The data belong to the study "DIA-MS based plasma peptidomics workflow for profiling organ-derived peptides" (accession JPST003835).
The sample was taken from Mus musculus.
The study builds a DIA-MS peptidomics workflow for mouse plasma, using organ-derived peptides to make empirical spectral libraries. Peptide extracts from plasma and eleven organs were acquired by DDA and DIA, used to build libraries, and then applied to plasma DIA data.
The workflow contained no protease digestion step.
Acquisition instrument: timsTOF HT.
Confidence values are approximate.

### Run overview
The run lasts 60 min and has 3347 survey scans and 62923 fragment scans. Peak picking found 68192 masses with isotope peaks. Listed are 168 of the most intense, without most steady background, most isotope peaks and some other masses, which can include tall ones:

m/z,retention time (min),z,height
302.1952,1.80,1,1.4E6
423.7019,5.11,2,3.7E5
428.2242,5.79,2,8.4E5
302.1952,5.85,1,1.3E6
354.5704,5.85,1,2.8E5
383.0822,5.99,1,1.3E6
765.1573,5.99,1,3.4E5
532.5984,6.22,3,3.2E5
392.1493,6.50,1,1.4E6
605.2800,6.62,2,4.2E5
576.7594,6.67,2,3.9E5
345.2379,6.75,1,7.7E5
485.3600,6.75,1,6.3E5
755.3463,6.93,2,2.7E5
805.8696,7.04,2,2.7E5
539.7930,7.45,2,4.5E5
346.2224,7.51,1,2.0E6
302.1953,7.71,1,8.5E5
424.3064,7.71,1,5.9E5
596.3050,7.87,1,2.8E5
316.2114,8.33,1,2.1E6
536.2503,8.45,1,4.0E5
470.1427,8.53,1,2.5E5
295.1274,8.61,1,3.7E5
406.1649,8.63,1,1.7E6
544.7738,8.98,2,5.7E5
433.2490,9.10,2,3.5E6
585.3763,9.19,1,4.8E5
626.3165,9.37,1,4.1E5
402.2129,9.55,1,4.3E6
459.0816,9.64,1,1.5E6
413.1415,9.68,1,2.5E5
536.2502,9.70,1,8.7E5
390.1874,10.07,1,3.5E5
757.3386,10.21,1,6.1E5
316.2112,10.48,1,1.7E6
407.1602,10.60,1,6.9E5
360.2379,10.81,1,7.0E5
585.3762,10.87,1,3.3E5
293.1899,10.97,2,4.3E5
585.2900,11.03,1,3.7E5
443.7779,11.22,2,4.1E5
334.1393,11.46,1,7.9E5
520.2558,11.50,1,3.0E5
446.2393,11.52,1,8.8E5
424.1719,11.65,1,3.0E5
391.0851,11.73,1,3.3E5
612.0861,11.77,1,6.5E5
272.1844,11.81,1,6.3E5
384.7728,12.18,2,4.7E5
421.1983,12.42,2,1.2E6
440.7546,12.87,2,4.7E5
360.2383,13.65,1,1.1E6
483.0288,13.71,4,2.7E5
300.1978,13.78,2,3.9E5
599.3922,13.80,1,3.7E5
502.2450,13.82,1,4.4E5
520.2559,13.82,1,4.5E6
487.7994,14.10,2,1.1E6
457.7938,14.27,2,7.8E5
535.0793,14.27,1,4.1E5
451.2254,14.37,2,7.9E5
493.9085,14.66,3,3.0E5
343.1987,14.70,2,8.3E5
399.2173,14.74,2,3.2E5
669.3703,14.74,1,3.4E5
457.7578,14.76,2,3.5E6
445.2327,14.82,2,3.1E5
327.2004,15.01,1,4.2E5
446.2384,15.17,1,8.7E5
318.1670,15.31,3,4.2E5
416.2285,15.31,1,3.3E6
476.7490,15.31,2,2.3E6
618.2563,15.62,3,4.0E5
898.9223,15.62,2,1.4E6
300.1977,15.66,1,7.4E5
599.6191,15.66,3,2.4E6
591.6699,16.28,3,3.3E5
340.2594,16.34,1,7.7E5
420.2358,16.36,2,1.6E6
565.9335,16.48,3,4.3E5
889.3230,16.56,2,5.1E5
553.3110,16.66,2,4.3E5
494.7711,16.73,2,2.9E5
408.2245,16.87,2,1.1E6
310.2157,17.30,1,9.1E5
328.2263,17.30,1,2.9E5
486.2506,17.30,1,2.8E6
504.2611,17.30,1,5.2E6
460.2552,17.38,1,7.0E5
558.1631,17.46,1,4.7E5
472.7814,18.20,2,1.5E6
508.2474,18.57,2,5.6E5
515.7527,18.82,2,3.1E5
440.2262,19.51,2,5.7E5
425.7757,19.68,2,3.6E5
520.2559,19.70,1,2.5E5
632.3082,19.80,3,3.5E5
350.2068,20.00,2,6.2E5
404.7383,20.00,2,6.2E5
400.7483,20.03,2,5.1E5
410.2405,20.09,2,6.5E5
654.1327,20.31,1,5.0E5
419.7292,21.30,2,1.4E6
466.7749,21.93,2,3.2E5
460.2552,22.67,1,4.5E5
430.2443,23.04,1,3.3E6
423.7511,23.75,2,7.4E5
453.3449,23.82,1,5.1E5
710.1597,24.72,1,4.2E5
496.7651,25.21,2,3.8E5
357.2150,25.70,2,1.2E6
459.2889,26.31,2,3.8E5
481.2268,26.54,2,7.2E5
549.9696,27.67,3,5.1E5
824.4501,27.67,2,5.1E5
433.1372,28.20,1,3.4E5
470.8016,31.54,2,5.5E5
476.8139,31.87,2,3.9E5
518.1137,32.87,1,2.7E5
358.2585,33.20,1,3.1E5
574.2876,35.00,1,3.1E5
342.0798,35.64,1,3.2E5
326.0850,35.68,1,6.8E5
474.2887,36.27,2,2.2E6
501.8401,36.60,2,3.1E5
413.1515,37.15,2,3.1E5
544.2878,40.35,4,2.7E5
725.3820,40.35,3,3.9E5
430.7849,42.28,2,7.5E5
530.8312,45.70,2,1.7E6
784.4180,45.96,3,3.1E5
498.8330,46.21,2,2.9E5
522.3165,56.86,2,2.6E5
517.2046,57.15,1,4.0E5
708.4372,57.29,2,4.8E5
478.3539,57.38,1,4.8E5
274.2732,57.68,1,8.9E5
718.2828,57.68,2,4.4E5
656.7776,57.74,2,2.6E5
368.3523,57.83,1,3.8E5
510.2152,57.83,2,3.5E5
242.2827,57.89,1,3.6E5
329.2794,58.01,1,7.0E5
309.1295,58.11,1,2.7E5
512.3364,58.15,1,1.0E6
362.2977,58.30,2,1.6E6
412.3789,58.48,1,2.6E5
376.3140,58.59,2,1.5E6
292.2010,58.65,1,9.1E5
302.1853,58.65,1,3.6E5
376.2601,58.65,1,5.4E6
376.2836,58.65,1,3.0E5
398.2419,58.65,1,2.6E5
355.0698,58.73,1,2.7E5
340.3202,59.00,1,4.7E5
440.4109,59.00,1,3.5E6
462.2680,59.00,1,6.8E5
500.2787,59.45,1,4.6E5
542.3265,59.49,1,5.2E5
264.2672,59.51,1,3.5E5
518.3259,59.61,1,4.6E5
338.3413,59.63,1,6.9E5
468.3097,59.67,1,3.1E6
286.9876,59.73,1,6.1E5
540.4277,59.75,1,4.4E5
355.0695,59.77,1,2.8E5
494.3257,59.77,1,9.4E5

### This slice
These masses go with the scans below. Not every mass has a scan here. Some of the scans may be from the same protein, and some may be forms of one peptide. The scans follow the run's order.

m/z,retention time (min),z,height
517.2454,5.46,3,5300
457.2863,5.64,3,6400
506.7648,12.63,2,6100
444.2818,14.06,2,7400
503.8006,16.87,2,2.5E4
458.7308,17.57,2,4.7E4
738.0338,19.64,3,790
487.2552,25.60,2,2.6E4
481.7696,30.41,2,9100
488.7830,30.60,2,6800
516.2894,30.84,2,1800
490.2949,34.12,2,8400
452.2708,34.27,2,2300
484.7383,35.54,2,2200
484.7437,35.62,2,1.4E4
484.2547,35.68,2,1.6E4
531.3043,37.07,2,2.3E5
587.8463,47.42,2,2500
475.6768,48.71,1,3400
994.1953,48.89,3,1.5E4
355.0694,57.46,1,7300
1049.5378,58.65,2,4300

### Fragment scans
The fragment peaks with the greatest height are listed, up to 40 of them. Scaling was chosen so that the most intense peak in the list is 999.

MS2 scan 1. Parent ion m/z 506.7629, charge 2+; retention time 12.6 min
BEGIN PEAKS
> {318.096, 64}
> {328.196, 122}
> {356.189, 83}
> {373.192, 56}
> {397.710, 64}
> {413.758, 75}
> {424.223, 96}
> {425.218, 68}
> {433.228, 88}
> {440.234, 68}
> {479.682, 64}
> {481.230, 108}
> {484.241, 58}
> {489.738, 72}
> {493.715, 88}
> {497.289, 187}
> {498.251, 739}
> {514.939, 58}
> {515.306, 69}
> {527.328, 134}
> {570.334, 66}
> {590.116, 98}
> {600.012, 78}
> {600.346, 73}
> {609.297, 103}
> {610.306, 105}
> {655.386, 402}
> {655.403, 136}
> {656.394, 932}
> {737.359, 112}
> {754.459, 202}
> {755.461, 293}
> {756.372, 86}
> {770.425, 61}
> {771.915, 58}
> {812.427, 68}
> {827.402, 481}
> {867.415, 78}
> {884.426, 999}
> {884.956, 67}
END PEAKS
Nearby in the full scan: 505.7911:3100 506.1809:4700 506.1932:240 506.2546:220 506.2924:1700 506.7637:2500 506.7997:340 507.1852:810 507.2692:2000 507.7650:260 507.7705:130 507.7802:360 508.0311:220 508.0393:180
Best match: KGAFSREAF
P(correct): 0.95
From: C3H1-type domain-containing protein (Zc3h7a, Q3UBH9)
Assigned peaks:
* 424.223 = b8++
* 498.251 = prec-NH3++
* 609.297 = y5
* 756.372 = y6
* 827.402 = y7
* 884.426 = y8

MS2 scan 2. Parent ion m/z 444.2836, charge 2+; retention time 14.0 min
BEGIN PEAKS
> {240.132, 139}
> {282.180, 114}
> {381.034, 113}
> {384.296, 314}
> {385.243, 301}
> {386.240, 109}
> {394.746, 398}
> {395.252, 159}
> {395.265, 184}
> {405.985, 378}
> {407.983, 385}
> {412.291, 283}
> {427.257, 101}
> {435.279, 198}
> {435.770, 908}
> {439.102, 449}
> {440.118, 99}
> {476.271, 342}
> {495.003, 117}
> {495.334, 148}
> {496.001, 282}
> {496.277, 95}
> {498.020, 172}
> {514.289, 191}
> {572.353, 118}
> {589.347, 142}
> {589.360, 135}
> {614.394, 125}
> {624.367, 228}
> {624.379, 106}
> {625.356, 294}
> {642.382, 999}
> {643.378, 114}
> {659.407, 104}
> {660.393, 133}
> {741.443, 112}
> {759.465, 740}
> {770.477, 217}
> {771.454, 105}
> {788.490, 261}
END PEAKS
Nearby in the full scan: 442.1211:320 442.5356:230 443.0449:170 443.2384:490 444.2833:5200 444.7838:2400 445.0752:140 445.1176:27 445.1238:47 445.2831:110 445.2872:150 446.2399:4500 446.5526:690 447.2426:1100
Best match: KGLLTEKV
P(correct): 0.99
From: BLOC-1-related complex subunit 7 (Borcs7, Q9CRC6)
Assigned peaks:
* 282.180 = b3-NH3
* 384.296 = a4
* 385.243 = internal-GLLT
* 395.265 = b4-NH3
* 412.291 = b4
* 435.279 = prec-H2O++
* 435.770 = prec-NH3++
* 476.271 = y4
* 495.334 = b5-H2O
* 589.360 = y5
* 624.367 = b6-H2O
* 625.356 = b6-NH3
* 642.382 = b6
* 741.443 = y7-H2O
* 759.465 = y7
* 770.477 = b7

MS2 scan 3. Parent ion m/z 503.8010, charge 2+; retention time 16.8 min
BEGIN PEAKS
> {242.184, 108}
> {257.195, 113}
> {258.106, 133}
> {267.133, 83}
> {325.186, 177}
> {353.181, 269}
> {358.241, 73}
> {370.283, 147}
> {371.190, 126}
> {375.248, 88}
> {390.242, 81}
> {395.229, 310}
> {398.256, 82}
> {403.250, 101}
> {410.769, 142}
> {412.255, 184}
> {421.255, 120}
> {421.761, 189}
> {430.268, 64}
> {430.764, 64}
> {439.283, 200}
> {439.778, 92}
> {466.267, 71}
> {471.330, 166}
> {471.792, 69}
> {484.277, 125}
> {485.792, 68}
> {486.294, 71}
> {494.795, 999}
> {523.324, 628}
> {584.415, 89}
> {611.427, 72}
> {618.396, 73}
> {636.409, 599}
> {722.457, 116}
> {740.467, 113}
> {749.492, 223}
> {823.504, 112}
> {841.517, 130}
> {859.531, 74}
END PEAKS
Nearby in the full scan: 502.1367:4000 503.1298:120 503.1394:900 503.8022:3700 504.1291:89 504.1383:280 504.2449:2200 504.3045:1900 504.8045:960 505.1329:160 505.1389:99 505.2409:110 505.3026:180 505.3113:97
Best match: EGALLKKTF
P(correct): 0.99
From: Nucleotide sugar transporter SLC35D1 (Slc35d1, A2AKQ0)
Assigned peaks:
* 242.184 = internal-LK
* 258.106 = b3
* 267.133 = y2
* 353.181 = b4-H2O
* 370.283 = internal-LKK
* 371.190 = b4
* 375.248 = y6++
* 395.229 = y3
* 410.769 = y7++
* 412.255 = b8-H2O++
* 421.255 = b8++
* 430.764 = y8-NH3++
* 439.283 = y8++
* 466.267 = b5-H2O
* 471.330 = internal-LKKT
* 484.277 = b5
* 494.795 = prec-H2O++
* 523.324 = y4
* 618.396 = y5-H2O
* 636.409 = y5
* 722.457 = b7-H2O
* 740.467 = b7
* 749.492 = y6
* 823.504 = b8-H2O
* 841.517 = b8
* 859.531 = y8-H2O

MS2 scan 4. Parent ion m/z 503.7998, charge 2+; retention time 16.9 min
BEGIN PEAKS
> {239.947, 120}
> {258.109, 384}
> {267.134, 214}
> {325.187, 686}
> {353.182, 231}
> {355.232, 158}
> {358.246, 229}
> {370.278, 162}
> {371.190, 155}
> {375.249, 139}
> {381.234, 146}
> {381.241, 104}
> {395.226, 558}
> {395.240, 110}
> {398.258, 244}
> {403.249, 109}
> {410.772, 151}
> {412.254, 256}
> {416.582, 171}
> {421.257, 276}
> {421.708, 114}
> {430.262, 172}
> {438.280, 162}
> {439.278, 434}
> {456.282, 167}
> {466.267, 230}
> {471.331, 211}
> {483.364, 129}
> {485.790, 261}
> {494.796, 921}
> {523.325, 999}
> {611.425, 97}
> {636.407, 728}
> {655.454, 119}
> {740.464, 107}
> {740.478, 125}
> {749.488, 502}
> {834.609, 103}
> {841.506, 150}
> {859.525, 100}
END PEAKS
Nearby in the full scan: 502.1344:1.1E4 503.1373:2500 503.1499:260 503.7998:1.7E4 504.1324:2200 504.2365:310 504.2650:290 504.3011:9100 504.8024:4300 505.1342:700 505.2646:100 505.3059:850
The same precursor as scan 3 and at about the same time. Shared peaks include that scan's y2, y3, y4, y5, y6, y6++, y7++ and y8++.
Best match: EGALLKKTF
P(correct): 0.99
From: Nucleotide sugar transporter SLC35D1 (Slc35d1, A2AKQ0)
Assigned peaks:
* 258.109 = b3
* 267.134 = y2
* 353.182 = b4-H2O
* 355.232 = internal-GALL
* 358.246 = internal-KKT
* 370.278 = internal-LKK
* 371.190 = b4
* 375.249 = y6++
* 395.226 = y3
* 410.772 = y7++
* 412.254 = b8-H2O++
* 421.257 = b8++
* 439.278 = y8++
* 466.267 = b5-H2O
* 471.331 = internal-LKKT
* 483.364 = internal-LLKK
* 494.796 = prec-H2O++
* 523.325 = y4
* 636.407 = y5
* 740.464 = b7
* 749.488 = y6
* 841.506 = b8
* 859.525 = y8-H2O

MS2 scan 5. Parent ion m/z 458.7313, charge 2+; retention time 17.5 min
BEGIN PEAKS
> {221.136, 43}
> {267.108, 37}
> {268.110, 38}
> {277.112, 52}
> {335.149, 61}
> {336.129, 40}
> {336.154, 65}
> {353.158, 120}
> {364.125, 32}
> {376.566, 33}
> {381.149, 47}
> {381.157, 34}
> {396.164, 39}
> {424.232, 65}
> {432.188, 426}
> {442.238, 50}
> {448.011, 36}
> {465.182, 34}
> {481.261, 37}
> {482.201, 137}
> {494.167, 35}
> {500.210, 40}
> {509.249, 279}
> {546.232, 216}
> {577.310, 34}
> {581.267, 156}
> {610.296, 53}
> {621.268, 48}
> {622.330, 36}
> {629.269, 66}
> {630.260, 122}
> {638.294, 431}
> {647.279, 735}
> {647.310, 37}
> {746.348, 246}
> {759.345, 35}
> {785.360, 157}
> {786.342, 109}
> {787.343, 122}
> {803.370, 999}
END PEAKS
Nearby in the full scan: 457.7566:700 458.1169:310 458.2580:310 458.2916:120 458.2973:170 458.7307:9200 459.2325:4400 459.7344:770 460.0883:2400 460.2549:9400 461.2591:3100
Best match: LGVTNHEF
P(correct): 0.99
From: Carboxylesterase 3A (Ces3a, Q63880) (or a close relative)
Assigned peaks:
* 267.108 = internal-HE
* 335.149 = internal-TNH-H2O
* 353.158 = internal-TNH
* 381.149 = internal-NHE
* 432.188 = y3
* 482.201 = internal-TNHE
* 546.232 = y4
* 622.330 = b6
* 629.269 = y5-H2O
* 647.279 = y5
* 746.348 = y6
* 785.360 = y7-H2O
* 786.342 = y7-NH3
* 803.370 = y7

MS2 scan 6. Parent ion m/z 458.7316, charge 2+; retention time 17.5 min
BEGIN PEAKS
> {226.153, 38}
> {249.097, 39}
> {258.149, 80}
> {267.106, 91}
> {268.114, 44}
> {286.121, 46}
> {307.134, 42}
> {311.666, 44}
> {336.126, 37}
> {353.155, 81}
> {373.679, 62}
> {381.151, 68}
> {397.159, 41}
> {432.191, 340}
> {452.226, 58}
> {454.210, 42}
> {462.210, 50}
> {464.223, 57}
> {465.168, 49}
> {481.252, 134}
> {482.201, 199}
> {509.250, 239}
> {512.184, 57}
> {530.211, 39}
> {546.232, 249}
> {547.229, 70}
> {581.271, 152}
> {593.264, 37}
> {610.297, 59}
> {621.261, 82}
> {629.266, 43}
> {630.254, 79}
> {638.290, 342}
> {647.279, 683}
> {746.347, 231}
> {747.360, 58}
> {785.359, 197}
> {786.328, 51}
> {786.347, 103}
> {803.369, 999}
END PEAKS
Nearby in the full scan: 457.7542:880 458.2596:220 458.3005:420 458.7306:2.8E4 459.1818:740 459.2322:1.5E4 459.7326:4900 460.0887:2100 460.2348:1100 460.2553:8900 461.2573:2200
The same precursor as scan 5 and at about the same time. The peaks in common include scan 5's y3, y4, y5, y6 and y7.
Best match: LGVTNHEF
P(correct): 0.99
From: Carboxylesterase 3A (Ces3a, Q63880) (or a close relative)
Assigned peaks:
* 311.666 = b6++
* 353.155 = internal-TNH
* 373.679 = y6++
* 381.151 = internal-NHE
* 432.191 = y3
* 452.226 = internal-VTNH
* 482.201 = internal-TNHE
* 546.232 = y4
* 629.266 = y5-H2O
* 630.254 = y5-NH3
* 647.279 = y5
* 746.347 = y6
* 785.359 = y7-H2O
* 786.347 = y7-NH3
* 803.369 = y7

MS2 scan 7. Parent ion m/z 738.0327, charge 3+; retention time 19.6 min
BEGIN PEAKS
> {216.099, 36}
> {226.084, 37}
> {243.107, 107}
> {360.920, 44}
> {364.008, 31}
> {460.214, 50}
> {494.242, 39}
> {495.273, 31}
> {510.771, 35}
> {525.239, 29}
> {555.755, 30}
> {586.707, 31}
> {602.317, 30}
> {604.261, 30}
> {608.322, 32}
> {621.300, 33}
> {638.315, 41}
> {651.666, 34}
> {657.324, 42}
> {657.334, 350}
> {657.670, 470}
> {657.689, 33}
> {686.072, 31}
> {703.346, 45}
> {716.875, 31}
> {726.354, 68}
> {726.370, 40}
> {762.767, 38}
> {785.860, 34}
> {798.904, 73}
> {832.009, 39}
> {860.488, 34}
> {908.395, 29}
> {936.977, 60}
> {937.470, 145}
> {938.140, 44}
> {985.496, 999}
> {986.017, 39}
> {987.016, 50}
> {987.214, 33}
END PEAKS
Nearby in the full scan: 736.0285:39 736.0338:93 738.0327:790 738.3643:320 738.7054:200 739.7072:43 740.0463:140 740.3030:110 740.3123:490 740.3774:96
Best match: NQPPVDEGATGASQSLLDRKE
P(correct): 0.90
From: Syndecan-1 (Sdc1, P18828)
Assigned peaks:
* 216.099 = internal-GAS
* 226.084 = b2-NH3
* 243.107 = b2
* 602.317 = y11++
* 657.334 = y19+++
* 657.670 = y19+++ M+1
* 716.875 = y14++
* 860.488 = y7
* 908.395 = b9
* 936.977 = y18++
* 985.496 = y19++

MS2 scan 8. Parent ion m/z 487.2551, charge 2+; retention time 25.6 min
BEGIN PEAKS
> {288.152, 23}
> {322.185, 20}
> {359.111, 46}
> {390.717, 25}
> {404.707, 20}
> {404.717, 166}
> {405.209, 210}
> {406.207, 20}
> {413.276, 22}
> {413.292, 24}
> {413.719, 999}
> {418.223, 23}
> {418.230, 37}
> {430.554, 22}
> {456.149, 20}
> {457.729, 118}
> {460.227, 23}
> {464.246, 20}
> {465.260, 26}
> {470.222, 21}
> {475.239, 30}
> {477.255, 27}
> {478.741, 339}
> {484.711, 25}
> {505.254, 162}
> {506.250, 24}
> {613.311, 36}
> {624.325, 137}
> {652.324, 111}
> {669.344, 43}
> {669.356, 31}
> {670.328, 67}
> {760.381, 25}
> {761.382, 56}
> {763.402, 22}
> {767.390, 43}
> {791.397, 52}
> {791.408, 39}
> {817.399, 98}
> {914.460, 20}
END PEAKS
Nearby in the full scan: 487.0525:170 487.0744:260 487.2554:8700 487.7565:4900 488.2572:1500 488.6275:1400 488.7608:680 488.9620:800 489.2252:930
Best match: RGFGSFRF
P(correct): 0.99
From: Transitional endoplasmic reticulum ATPase (Vcp, Q01853)
Assigned peaks:
* 322.185 = y2
* 404.717 = b7++
* 418.223 = b4
* 478.741 = prec-NH3++
* 505.254 = b5
* 613.311 = y5
* 624.325 = a6
* 652.324 = b6
* 760.381 = y6
* 791.397 = b7-NH3
* 817.399 = y7

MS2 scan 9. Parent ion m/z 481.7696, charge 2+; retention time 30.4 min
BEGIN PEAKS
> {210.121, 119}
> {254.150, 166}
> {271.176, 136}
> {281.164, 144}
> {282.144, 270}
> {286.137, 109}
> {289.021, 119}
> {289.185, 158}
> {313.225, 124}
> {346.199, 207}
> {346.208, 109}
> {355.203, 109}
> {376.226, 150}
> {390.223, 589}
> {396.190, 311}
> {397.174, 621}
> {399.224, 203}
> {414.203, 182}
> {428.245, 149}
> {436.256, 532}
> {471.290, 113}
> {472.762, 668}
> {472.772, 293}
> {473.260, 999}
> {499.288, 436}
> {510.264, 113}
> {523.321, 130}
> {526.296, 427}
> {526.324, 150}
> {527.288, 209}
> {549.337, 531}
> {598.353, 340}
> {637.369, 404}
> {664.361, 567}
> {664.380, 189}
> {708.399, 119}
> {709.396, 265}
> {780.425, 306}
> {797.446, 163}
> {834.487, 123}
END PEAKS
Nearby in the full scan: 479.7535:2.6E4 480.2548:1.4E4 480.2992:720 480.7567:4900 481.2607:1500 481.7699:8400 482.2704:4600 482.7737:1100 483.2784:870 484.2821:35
Best match: QGLDIKAAF
P(correct): 0.99
From: Palladin (Palld, Q9ET54)
Assigned peaks:
* 210.121 = y4-NH3++
* 271.176 = a3
* 281.164 = b3-H2O
* 282.144 = b3-NH3
* 286.137 = internal-GLD
* 313.225 = internal-IKA
* 355.203 = b7-NH3++
* 390.223 = b8-H2O++
* 396.190 = b4-H2O
* 397.174 = b4-NH3
* 399.224 = b8++
* 414.203 = b4
* 436.256 = y4
* 472.762 = prec-H2O++
* 473.260 = prec-NH3++
* 499.288 = a5
* 510.264 = b5-NH3
* 527.288 = b5
* 549.337 = y5
* 637.369 = b6-H2O
* 664.361 = y6
* 708.399 = b7-H2O
* 709.396 = b7-NH3
* 780.425 = b8-NH3
* 797.446 = b8
* 834.487 = y8

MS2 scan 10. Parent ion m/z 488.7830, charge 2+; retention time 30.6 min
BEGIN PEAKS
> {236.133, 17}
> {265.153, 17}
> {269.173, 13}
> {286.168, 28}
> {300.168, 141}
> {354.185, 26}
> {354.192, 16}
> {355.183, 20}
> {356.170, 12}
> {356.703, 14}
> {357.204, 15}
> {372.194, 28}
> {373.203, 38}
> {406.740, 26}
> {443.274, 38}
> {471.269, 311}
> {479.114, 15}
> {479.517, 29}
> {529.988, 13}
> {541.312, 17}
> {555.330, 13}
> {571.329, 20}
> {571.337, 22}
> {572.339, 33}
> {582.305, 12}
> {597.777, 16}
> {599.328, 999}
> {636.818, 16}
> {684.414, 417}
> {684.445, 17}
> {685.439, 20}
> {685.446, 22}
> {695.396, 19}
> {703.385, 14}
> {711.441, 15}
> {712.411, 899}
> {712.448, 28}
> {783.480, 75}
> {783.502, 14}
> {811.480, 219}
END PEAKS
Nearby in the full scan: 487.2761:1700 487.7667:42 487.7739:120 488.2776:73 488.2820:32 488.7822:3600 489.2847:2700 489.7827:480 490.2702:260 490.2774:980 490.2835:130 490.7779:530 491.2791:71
Best match: RGASVQLVF
P(correct): 0.95
From: E3 ubiquitin-protein ligase synoviolin (Syvn1, Q9DBY1)
Assigned peaks:
* 236.133 = b5++
* 265.153 = y2
* 300.168 = b6++
* 354.192 = b4-H2O
* 356.703 = b7++
* 372.194 = b4
* 443.274 = a5
* 471.269 = b5
* 571.329 = a6
* 582.305 = b6-NH3
* 599.328 = b6
* 684.414 = a7
* 695.396 = b7-NH3
* 712.411 = b7
* 783.480 = a8
* 811.480 = b8

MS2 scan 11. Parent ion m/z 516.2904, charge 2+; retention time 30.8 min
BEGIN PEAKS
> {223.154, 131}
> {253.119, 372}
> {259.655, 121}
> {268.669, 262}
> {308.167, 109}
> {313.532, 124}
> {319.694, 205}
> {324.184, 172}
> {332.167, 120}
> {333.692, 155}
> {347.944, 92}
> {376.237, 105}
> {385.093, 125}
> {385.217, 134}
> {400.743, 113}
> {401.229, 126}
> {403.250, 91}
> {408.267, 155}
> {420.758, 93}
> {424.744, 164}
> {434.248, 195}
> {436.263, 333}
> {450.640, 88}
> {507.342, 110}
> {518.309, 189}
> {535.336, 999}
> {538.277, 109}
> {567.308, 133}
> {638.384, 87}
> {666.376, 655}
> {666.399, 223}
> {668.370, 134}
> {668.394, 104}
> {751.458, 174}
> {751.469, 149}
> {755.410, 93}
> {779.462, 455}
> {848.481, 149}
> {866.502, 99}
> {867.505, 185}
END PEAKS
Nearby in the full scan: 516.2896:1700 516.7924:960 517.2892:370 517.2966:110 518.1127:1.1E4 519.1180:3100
Best match: KGIHVMLSF
P(correct): 0.99
From: Cytochrome P450 4A12A (Cyp4a12a, Q91WL5) (or a close relative)
Assigned peaks:
* 253.119 = y2
* 259.655 = b5-NH3++
* 332.167 = internal-MLS
* 333.692 = b6++
* 424.744 = b8-H2O++
* 436.263 = b4
* 507.342 = a5
* 518.309 = b5-NH3
* 535.336 = b5
* 638.384 = a6
* 666.376 = b6
* 751.469 = a7
* 779.462 = b7
* 848.481 = b8-H2O
* 866.502 = b8

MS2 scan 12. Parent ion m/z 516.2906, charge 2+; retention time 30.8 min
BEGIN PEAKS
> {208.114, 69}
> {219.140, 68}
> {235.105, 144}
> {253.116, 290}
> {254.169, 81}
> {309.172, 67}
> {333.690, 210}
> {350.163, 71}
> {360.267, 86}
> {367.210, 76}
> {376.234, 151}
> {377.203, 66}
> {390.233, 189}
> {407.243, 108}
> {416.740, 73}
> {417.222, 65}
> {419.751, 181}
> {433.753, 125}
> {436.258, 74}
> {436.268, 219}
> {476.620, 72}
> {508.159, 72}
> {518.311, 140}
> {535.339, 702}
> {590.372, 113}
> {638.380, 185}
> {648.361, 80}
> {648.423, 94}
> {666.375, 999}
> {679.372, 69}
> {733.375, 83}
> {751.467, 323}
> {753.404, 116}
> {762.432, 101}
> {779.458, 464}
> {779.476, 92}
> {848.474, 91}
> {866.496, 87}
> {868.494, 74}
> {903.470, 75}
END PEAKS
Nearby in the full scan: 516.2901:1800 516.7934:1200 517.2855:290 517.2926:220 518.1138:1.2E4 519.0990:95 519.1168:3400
The same precursor as scan 11 and at about the same time. Recurring here: that scan's b4, b5, b6, b6++, b7, b8 and y2.
Best match: KGIHVMLSF
P(correct): 0.99
From: Cytochrome P450 4A12A (Cyp4a12a, Q91WL5) (or a close relative)
Assigned peaks:
* 235.105 = y2-H2O
* 253.116 = y2
* 333.690 = b6++
* 390.233 = b7++
* 407.243 = internal-GIHV
* 433.753 = b8++
* 436.268 = b4
* 518.311 = b5-NH3
* 535.339 = b5
* 638.380 = a6
* 648.361 = b6-H2O
* 666.375 = b6
* 733.375 = y6
* 751.467 = a7
* 762.432 = b7-NH3
* 779.458 = b7
* 848.474 = b8-H2O
* 866.496 = b8
* 903.470 = y8

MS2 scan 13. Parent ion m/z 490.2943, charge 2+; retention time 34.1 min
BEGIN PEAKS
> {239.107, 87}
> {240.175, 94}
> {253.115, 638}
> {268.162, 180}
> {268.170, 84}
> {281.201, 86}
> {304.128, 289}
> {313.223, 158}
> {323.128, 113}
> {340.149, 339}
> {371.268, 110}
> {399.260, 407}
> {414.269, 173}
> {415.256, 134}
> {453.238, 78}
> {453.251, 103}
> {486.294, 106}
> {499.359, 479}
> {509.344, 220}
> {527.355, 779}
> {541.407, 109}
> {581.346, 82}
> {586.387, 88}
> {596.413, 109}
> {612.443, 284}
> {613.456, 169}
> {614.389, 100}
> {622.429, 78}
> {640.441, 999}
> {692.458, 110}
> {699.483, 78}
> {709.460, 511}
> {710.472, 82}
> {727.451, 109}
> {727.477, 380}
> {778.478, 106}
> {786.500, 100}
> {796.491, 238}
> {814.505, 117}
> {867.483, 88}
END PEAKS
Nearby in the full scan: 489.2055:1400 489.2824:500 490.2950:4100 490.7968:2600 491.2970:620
Best match: KIATLISSF
P(correct): 0.99
From: Phosphoacetylglucosamine mutase (Pgm3, Q9CYR6)
Assigned peaks:
* 253.115 = y2
* 313.223 = b3
* 340.149 = y3
* 399.260 = internal-IATL
* 414.269 = b4
* 415.256 = internal-TLIS
* 453.238 = y4
* 499.359 = a5
* 509.344 = b5-H2O
* 527.355 = b5
* 612.443 = a6
* 622.429 = b6-H2O
* 640.441 = b6
* 709.460 = b7-H2O
* 727.477 = b7
* 796.491 = b8-H2O
* 814.505 = b8

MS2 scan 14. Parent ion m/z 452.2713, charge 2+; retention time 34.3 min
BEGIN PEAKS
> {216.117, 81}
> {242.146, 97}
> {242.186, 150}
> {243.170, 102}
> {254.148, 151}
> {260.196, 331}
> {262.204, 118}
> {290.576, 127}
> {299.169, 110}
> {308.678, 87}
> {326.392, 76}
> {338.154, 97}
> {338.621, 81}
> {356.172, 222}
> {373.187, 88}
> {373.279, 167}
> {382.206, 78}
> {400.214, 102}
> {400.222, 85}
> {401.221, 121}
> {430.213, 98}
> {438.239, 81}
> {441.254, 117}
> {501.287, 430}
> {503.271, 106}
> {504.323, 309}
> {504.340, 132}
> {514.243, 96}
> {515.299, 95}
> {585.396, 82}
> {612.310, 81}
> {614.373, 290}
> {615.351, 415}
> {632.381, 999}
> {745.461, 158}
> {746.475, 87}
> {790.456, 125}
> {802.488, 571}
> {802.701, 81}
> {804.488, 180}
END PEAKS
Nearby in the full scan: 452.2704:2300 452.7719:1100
Best match: TGLQMLKL
P(correct): 0.99
From: Carboxypeptidase N subunit 2 (Cpn2, Q9DBB9)
Assigned peaks:
* 242.186 = y2-H2O
* 243.170 = y2-NH3
* 254.148 = b3-H2O
* 260.196 = y2
* 373.279 = y3
* 382.206 = b4-H2O
* 400.222 = b4
* 430.213 = internal-GLQM
* 501.287 = internal-QMLK
* 504.323 = y4
* 514.243 = b5-NH3
* 615.351 = y5-NH3
* 632.381 = y5
* 745.461 = y6
* 802.488 = y7

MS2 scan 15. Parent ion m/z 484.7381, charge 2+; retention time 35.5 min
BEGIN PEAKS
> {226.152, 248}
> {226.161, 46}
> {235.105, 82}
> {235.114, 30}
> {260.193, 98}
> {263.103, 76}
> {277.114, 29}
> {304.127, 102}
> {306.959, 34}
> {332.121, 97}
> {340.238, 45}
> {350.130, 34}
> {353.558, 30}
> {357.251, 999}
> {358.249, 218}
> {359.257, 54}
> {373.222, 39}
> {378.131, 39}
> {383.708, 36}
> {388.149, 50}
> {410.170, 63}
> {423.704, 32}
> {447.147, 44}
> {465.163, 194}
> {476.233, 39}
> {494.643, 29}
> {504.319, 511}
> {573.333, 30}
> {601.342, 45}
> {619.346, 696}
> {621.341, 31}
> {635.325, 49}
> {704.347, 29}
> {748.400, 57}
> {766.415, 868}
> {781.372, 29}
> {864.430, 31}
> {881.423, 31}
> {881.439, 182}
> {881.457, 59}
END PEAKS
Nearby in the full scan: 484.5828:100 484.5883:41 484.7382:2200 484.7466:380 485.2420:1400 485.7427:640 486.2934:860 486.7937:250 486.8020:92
Best match: SDFDFPKL
P(correct): 0.99
From: RIKEN cDNA 9930111J21 gene 1 (9930111J21Rik1, Q5SVP0)
Assigned peaks:
* 263.103 = internal-DF
* 332.121 = b3-H2O
* 357.251 = y3
* 373.222 = internal-FPK
* 378.131 = internal-DFD
* 383.708 = y6++
* 410.170 = internal-FDF
* 447.147 = b4-H2O
* 465.163 = b4
* 476.233 = prec-NH3++
* 504.319 = y4
* 601.342 = y5-H2O
* 619.346 = y5
* 748.400 = y6-H2O
* 766.415 = y6
* 881.439 = y7

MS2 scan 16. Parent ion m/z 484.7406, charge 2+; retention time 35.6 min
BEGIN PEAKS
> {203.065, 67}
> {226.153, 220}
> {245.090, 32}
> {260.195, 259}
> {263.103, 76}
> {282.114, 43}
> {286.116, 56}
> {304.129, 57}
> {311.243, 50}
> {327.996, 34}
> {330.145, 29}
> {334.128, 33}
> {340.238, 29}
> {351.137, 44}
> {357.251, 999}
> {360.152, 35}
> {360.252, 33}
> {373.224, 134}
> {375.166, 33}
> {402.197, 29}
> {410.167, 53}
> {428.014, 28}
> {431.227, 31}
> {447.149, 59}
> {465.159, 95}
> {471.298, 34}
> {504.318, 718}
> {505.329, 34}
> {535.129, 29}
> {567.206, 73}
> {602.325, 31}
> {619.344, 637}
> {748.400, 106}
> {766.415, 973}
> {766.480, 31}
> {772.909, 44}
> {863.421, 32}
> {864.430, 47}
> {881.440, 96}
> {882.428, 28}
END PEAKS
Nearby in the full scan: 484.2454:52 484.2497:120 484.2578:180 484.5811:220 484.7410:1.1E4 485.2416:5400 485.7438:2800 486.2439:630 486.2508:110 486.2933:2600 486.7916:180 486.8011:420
Same precursor as scan 15 and at about the same time. Shared peaks include scan 15's b4, y3, y4, y5, y6 and y7.
Best match: SDFDFPKL
P(correct): 0.99
From: RIKEN cDNA 9930111J21 gene 1 (9930111J21Rik1, Q5SVP0)
Assigned peaks:
* 203.065 = b2
* 226.153 = internal-PK
* 260.195 = y2
* 263.103 = internal-DF
* 357.251 = y3
* 360.152 = internal-DFP
* 373.224 = internal-FPK
* 447.149 = b4-H2O
* 465.159 = b4
* 504.318 = y4
* 602.325 = y5-NH3
* 619.344 = y5
* 748.400 = y6-H2O
* 766.415 = y6
* 863.421 = y7-H2O
* 864.430 = y7-NH3
* 881.440 = y7

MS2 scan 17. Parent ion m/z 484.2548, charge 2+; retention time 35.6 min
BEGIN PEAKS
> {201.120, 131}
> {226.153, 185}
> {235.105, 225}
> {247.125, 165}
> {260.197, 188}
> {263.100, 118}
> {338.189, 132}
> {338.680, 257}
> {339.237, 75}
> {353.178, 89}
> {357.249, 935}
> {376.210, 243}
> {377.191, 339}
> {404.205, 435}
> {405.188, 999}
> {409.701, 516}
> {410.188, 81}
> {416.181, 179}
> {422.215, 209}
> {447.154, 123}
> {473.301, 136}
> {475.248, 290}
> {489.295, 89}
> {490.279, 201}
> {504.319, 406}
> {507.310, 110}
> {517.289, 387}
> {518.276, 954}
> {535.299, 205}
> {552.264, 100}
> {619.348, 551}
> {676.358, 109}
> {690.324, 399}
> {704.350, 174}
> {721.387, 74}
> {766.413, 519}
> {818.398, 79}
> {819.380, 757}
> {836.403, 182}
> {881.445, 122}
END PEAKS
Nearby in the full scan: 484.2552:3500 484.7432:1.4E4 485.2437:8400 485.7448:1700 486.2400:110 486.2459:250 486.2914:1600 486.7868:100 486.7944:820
Best match: QGVHLWDL
P(correct): 0.98
From: WD repeat-containing protein 26 (Wdr26, Q8C6G8)
Assigned peaks:
* 247.125 = y2
* 404.205 = b4-H2O
* 405.188 = b4-NH3
* 409.701 = b7-H2O++
* 410.188 = b7-NH3++
* 422.215 = b4
* 475.248 = prec-H2O++
* 517.289 = b5-H2O
* 518.276 = b5-NH3
* 535.299 = b5
* 704.350 = b6-NH3
* 721.387 = b6
* 818.398 = b7-H2O
* 819.380 = b7-NH3
* 836.403 = b7
Further peaks fit a co-eluting peptide: SDFDFPKL (2+, m/z 484.74): y2 260.197, y3 357.249, y4 504.319, y5 619.348, y6 766.413, y7 881.445

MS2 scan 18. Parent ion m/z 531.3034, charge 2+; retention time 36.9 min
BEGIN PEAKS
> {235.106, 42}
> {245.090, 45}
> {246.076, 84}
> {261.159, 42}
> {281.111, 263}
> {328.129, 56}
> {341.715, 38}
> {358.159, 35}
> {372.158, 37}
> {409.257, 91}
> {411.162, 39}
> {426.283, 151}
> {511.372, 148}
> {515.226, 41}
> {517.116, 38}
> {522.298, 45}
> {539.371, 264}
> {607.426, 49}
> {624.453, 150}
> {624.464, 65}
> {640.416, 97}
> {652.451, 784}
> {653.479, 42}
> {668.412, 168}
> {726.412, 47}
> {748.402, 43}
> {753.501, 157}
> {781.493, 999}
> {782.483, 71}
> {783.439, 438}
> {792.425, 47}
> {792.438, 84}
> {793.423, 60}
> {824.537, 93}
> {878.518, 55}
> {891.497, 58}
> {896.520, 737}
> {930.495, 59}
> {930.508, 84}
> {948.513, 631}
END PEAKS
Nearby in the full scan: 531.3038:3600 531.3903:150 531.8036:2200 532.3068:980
Best match: IGVRLIEDF
P(correct): 0.99
From: Trafficking protein particle complex subunit 3 (Trappc3, O55013)
Assigned peaks:
* 281.111 = y2
* 358.159 = internal-IED
* 409.257 = b4-NH3
* 426.283 = b4
* 511.372 = a5
* 522.298 = prec-H2O++
* 539.371 = b5
* 624.453 = a6
* 652.451 = b6
* 753.501 = a7
* 781.493 = b7
* 792.425 = y6
* 878.518 = b8-H2O
* 891.497 = y7
* 896.520 = b8
* 930.508 = y8-H2O
* 948.513 = y8

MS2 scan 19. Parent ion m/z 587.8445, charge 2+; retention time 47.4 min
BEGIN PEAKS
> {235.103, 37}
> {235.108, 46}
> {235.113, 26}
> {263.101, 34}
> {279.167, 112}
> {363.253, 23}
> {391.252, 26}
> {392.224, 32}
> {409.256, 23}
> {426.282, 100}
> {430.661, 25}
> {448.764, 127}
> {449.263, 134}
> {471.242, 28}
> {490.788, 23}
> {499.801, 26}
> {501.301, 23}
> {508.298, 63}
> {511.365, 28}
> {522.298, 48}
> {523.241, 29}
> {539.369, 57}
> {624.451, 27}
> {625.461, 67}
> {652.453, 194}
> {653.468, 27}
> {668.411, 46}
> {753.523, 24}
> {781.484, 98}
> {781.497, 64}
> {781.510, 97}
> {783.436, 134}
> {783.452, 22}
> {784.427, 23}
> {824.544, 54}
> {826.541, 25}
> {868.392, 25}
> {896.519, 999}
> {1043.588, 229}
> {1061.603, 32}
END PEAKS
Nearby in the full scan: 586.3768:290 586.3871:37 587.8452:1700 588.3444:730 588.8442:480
Relative to scan 18, the neutral mass is about 113.08 Da heavier. Shared peaks include that scan's b4, b5, b6, b7 and b8. Shifted by that mass: scan 18's y8 to 1061.603 (y9 here).
Best match: IGVRLIEDFL
P(correct): 0.99
From: Trafficking protein particle complex subunit 3 (Trappc3, O55013)
Assigned peaks:
* 235.108 = internal-DF-CO
* 263.101 = internal-DF
* 279.167 = y2
* 391.252 = b7++
* 409.256 = b4-NH3
* 426.282 = b4
* 448.764 = b8++
* 449.263 = b8++ M+1
* 522.298 = b9++
* 523.241 = y4
* 539.369 = b5
* 652.453 = b6
* 781.497 = b7
* 896.519 = b8
* 1043.588 = b9
* 1061.603 = y9

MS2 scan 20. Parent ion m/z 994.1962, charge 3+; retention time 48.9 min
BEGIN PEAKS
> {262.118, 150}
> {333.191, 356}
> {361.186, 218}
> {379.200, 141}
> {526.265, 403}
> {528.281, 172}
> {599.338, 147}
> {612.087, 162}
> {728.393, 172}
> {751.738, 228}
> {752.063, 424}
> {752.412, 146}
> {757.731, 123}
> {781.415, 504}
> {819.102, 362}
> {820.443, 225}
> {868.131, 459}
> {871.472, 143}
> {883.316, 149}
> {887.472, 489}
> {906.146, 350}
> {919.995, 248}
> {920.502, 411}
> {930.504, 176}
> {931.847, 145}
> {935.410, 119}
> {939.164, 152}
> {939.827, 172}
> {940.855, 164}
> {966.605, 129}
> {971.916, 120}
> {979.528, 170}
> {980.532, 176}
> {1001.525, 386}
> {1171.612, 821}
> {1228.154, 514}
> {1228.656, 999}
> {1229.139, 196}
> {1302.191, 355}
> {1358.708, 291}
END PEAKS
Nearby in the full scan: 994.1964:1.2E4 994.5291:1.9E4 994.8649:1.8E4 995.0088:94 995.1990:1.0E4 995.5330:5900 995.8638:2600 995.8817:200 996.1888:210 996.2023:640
Best match: no confident match

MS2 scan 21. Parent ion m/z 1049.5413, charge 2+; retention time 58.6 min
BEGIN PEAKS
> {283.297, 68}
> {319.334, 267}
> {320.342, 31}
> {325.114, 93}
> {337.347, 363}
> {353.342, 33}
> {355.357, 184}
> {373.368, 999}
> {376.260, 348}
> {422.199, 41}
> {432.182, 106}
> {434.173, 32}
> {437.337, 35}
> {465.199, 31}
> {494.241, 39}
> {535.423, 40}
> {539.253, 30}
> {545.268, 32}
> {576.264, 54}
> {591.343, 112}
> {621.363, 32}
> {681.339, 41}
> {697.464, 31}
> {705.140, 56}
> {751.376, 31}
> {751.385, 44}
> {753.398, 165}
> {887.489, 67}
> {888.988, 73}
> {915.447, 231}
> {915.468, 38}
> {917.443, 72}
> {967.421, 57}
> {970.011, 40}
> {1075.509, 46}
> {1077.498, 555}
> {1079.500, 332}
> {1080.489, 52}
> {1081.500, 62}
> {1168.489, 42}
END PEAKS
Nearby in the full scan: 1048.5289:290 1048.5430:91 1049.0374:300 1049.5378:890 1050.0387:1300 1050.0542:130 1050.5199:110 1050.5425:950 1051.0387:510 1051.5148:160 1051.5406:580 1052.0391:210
Best match: not identified

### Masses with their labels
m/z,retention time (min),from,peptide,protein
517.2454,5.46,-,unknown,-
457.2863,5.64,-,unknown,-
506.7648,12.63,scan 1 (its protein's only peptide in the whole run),KGAFSREAF,Zc3h7a (rests on one peptide)
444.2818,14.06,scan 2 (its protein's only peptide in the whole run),KGLLTEKV,Borcs7 (rests on one peptide)
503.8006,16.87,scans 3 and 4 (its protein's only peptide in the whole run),EGALLKKTF,Slc35d1 (rests on one peptide)
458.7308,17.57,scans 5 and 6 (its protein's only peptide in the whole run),LGVTNHEF,Ces3a (or a close relative) (rests on one peptide)
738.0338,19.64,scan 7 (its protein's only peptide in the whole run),NQPPVDEGATGASQSLLDRKE,Sdc1 (rests on one peptide)
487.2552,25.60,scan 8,RGFGSFRF,Vcp
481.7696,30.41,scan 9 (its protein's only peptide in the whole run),QGLDIKAAF,Palld (rests on one peptide)
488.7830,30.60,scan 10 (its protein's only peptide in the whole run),RGASVQLVF,Syvn1 (rests on one peptide)
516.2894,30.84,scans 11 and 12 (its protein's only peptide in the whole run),KGIHVMLSF,Cyp4a12a (or a close relative) (rests on one peptide)
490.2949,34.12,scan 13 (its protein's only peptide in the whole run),KIATLISSF,Pgm3 (rests on one peptide)
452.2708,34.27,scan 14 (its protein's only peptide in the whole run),TGLQMLKL,Cpn2 (rests on one peptide)
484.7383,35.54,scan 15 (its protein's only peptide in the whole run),SDFDFPKL,RIKEN cDNA 9930111J21 gene 1 (Q5SVP0) (rests on one peptide)
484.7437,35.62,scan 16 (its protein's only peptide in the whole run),SDFDFPKL,RIKEN cDNA 9930111J21 gene 1 (Q5SVP0) (rests on one peptide)
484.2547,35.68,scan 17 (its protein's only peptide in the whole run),QGVHLWDL,Wdr26 (rests on one peptide)
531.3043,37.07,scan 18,IGVRLIEDF,Trappc3
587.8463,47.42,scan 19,IGVRLIEDFL,Trappc3
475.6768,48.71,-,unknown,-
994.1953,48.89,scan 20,unknown,-
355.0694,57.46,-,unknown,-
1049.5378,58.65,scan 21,unknown,-

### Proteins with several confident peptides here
- Scans 18 and 19: 2 peptides of Trafficking protein particle complex subunit 3 (Trappc3, O55013). These scans cover residues 51-60 of its 180 residues.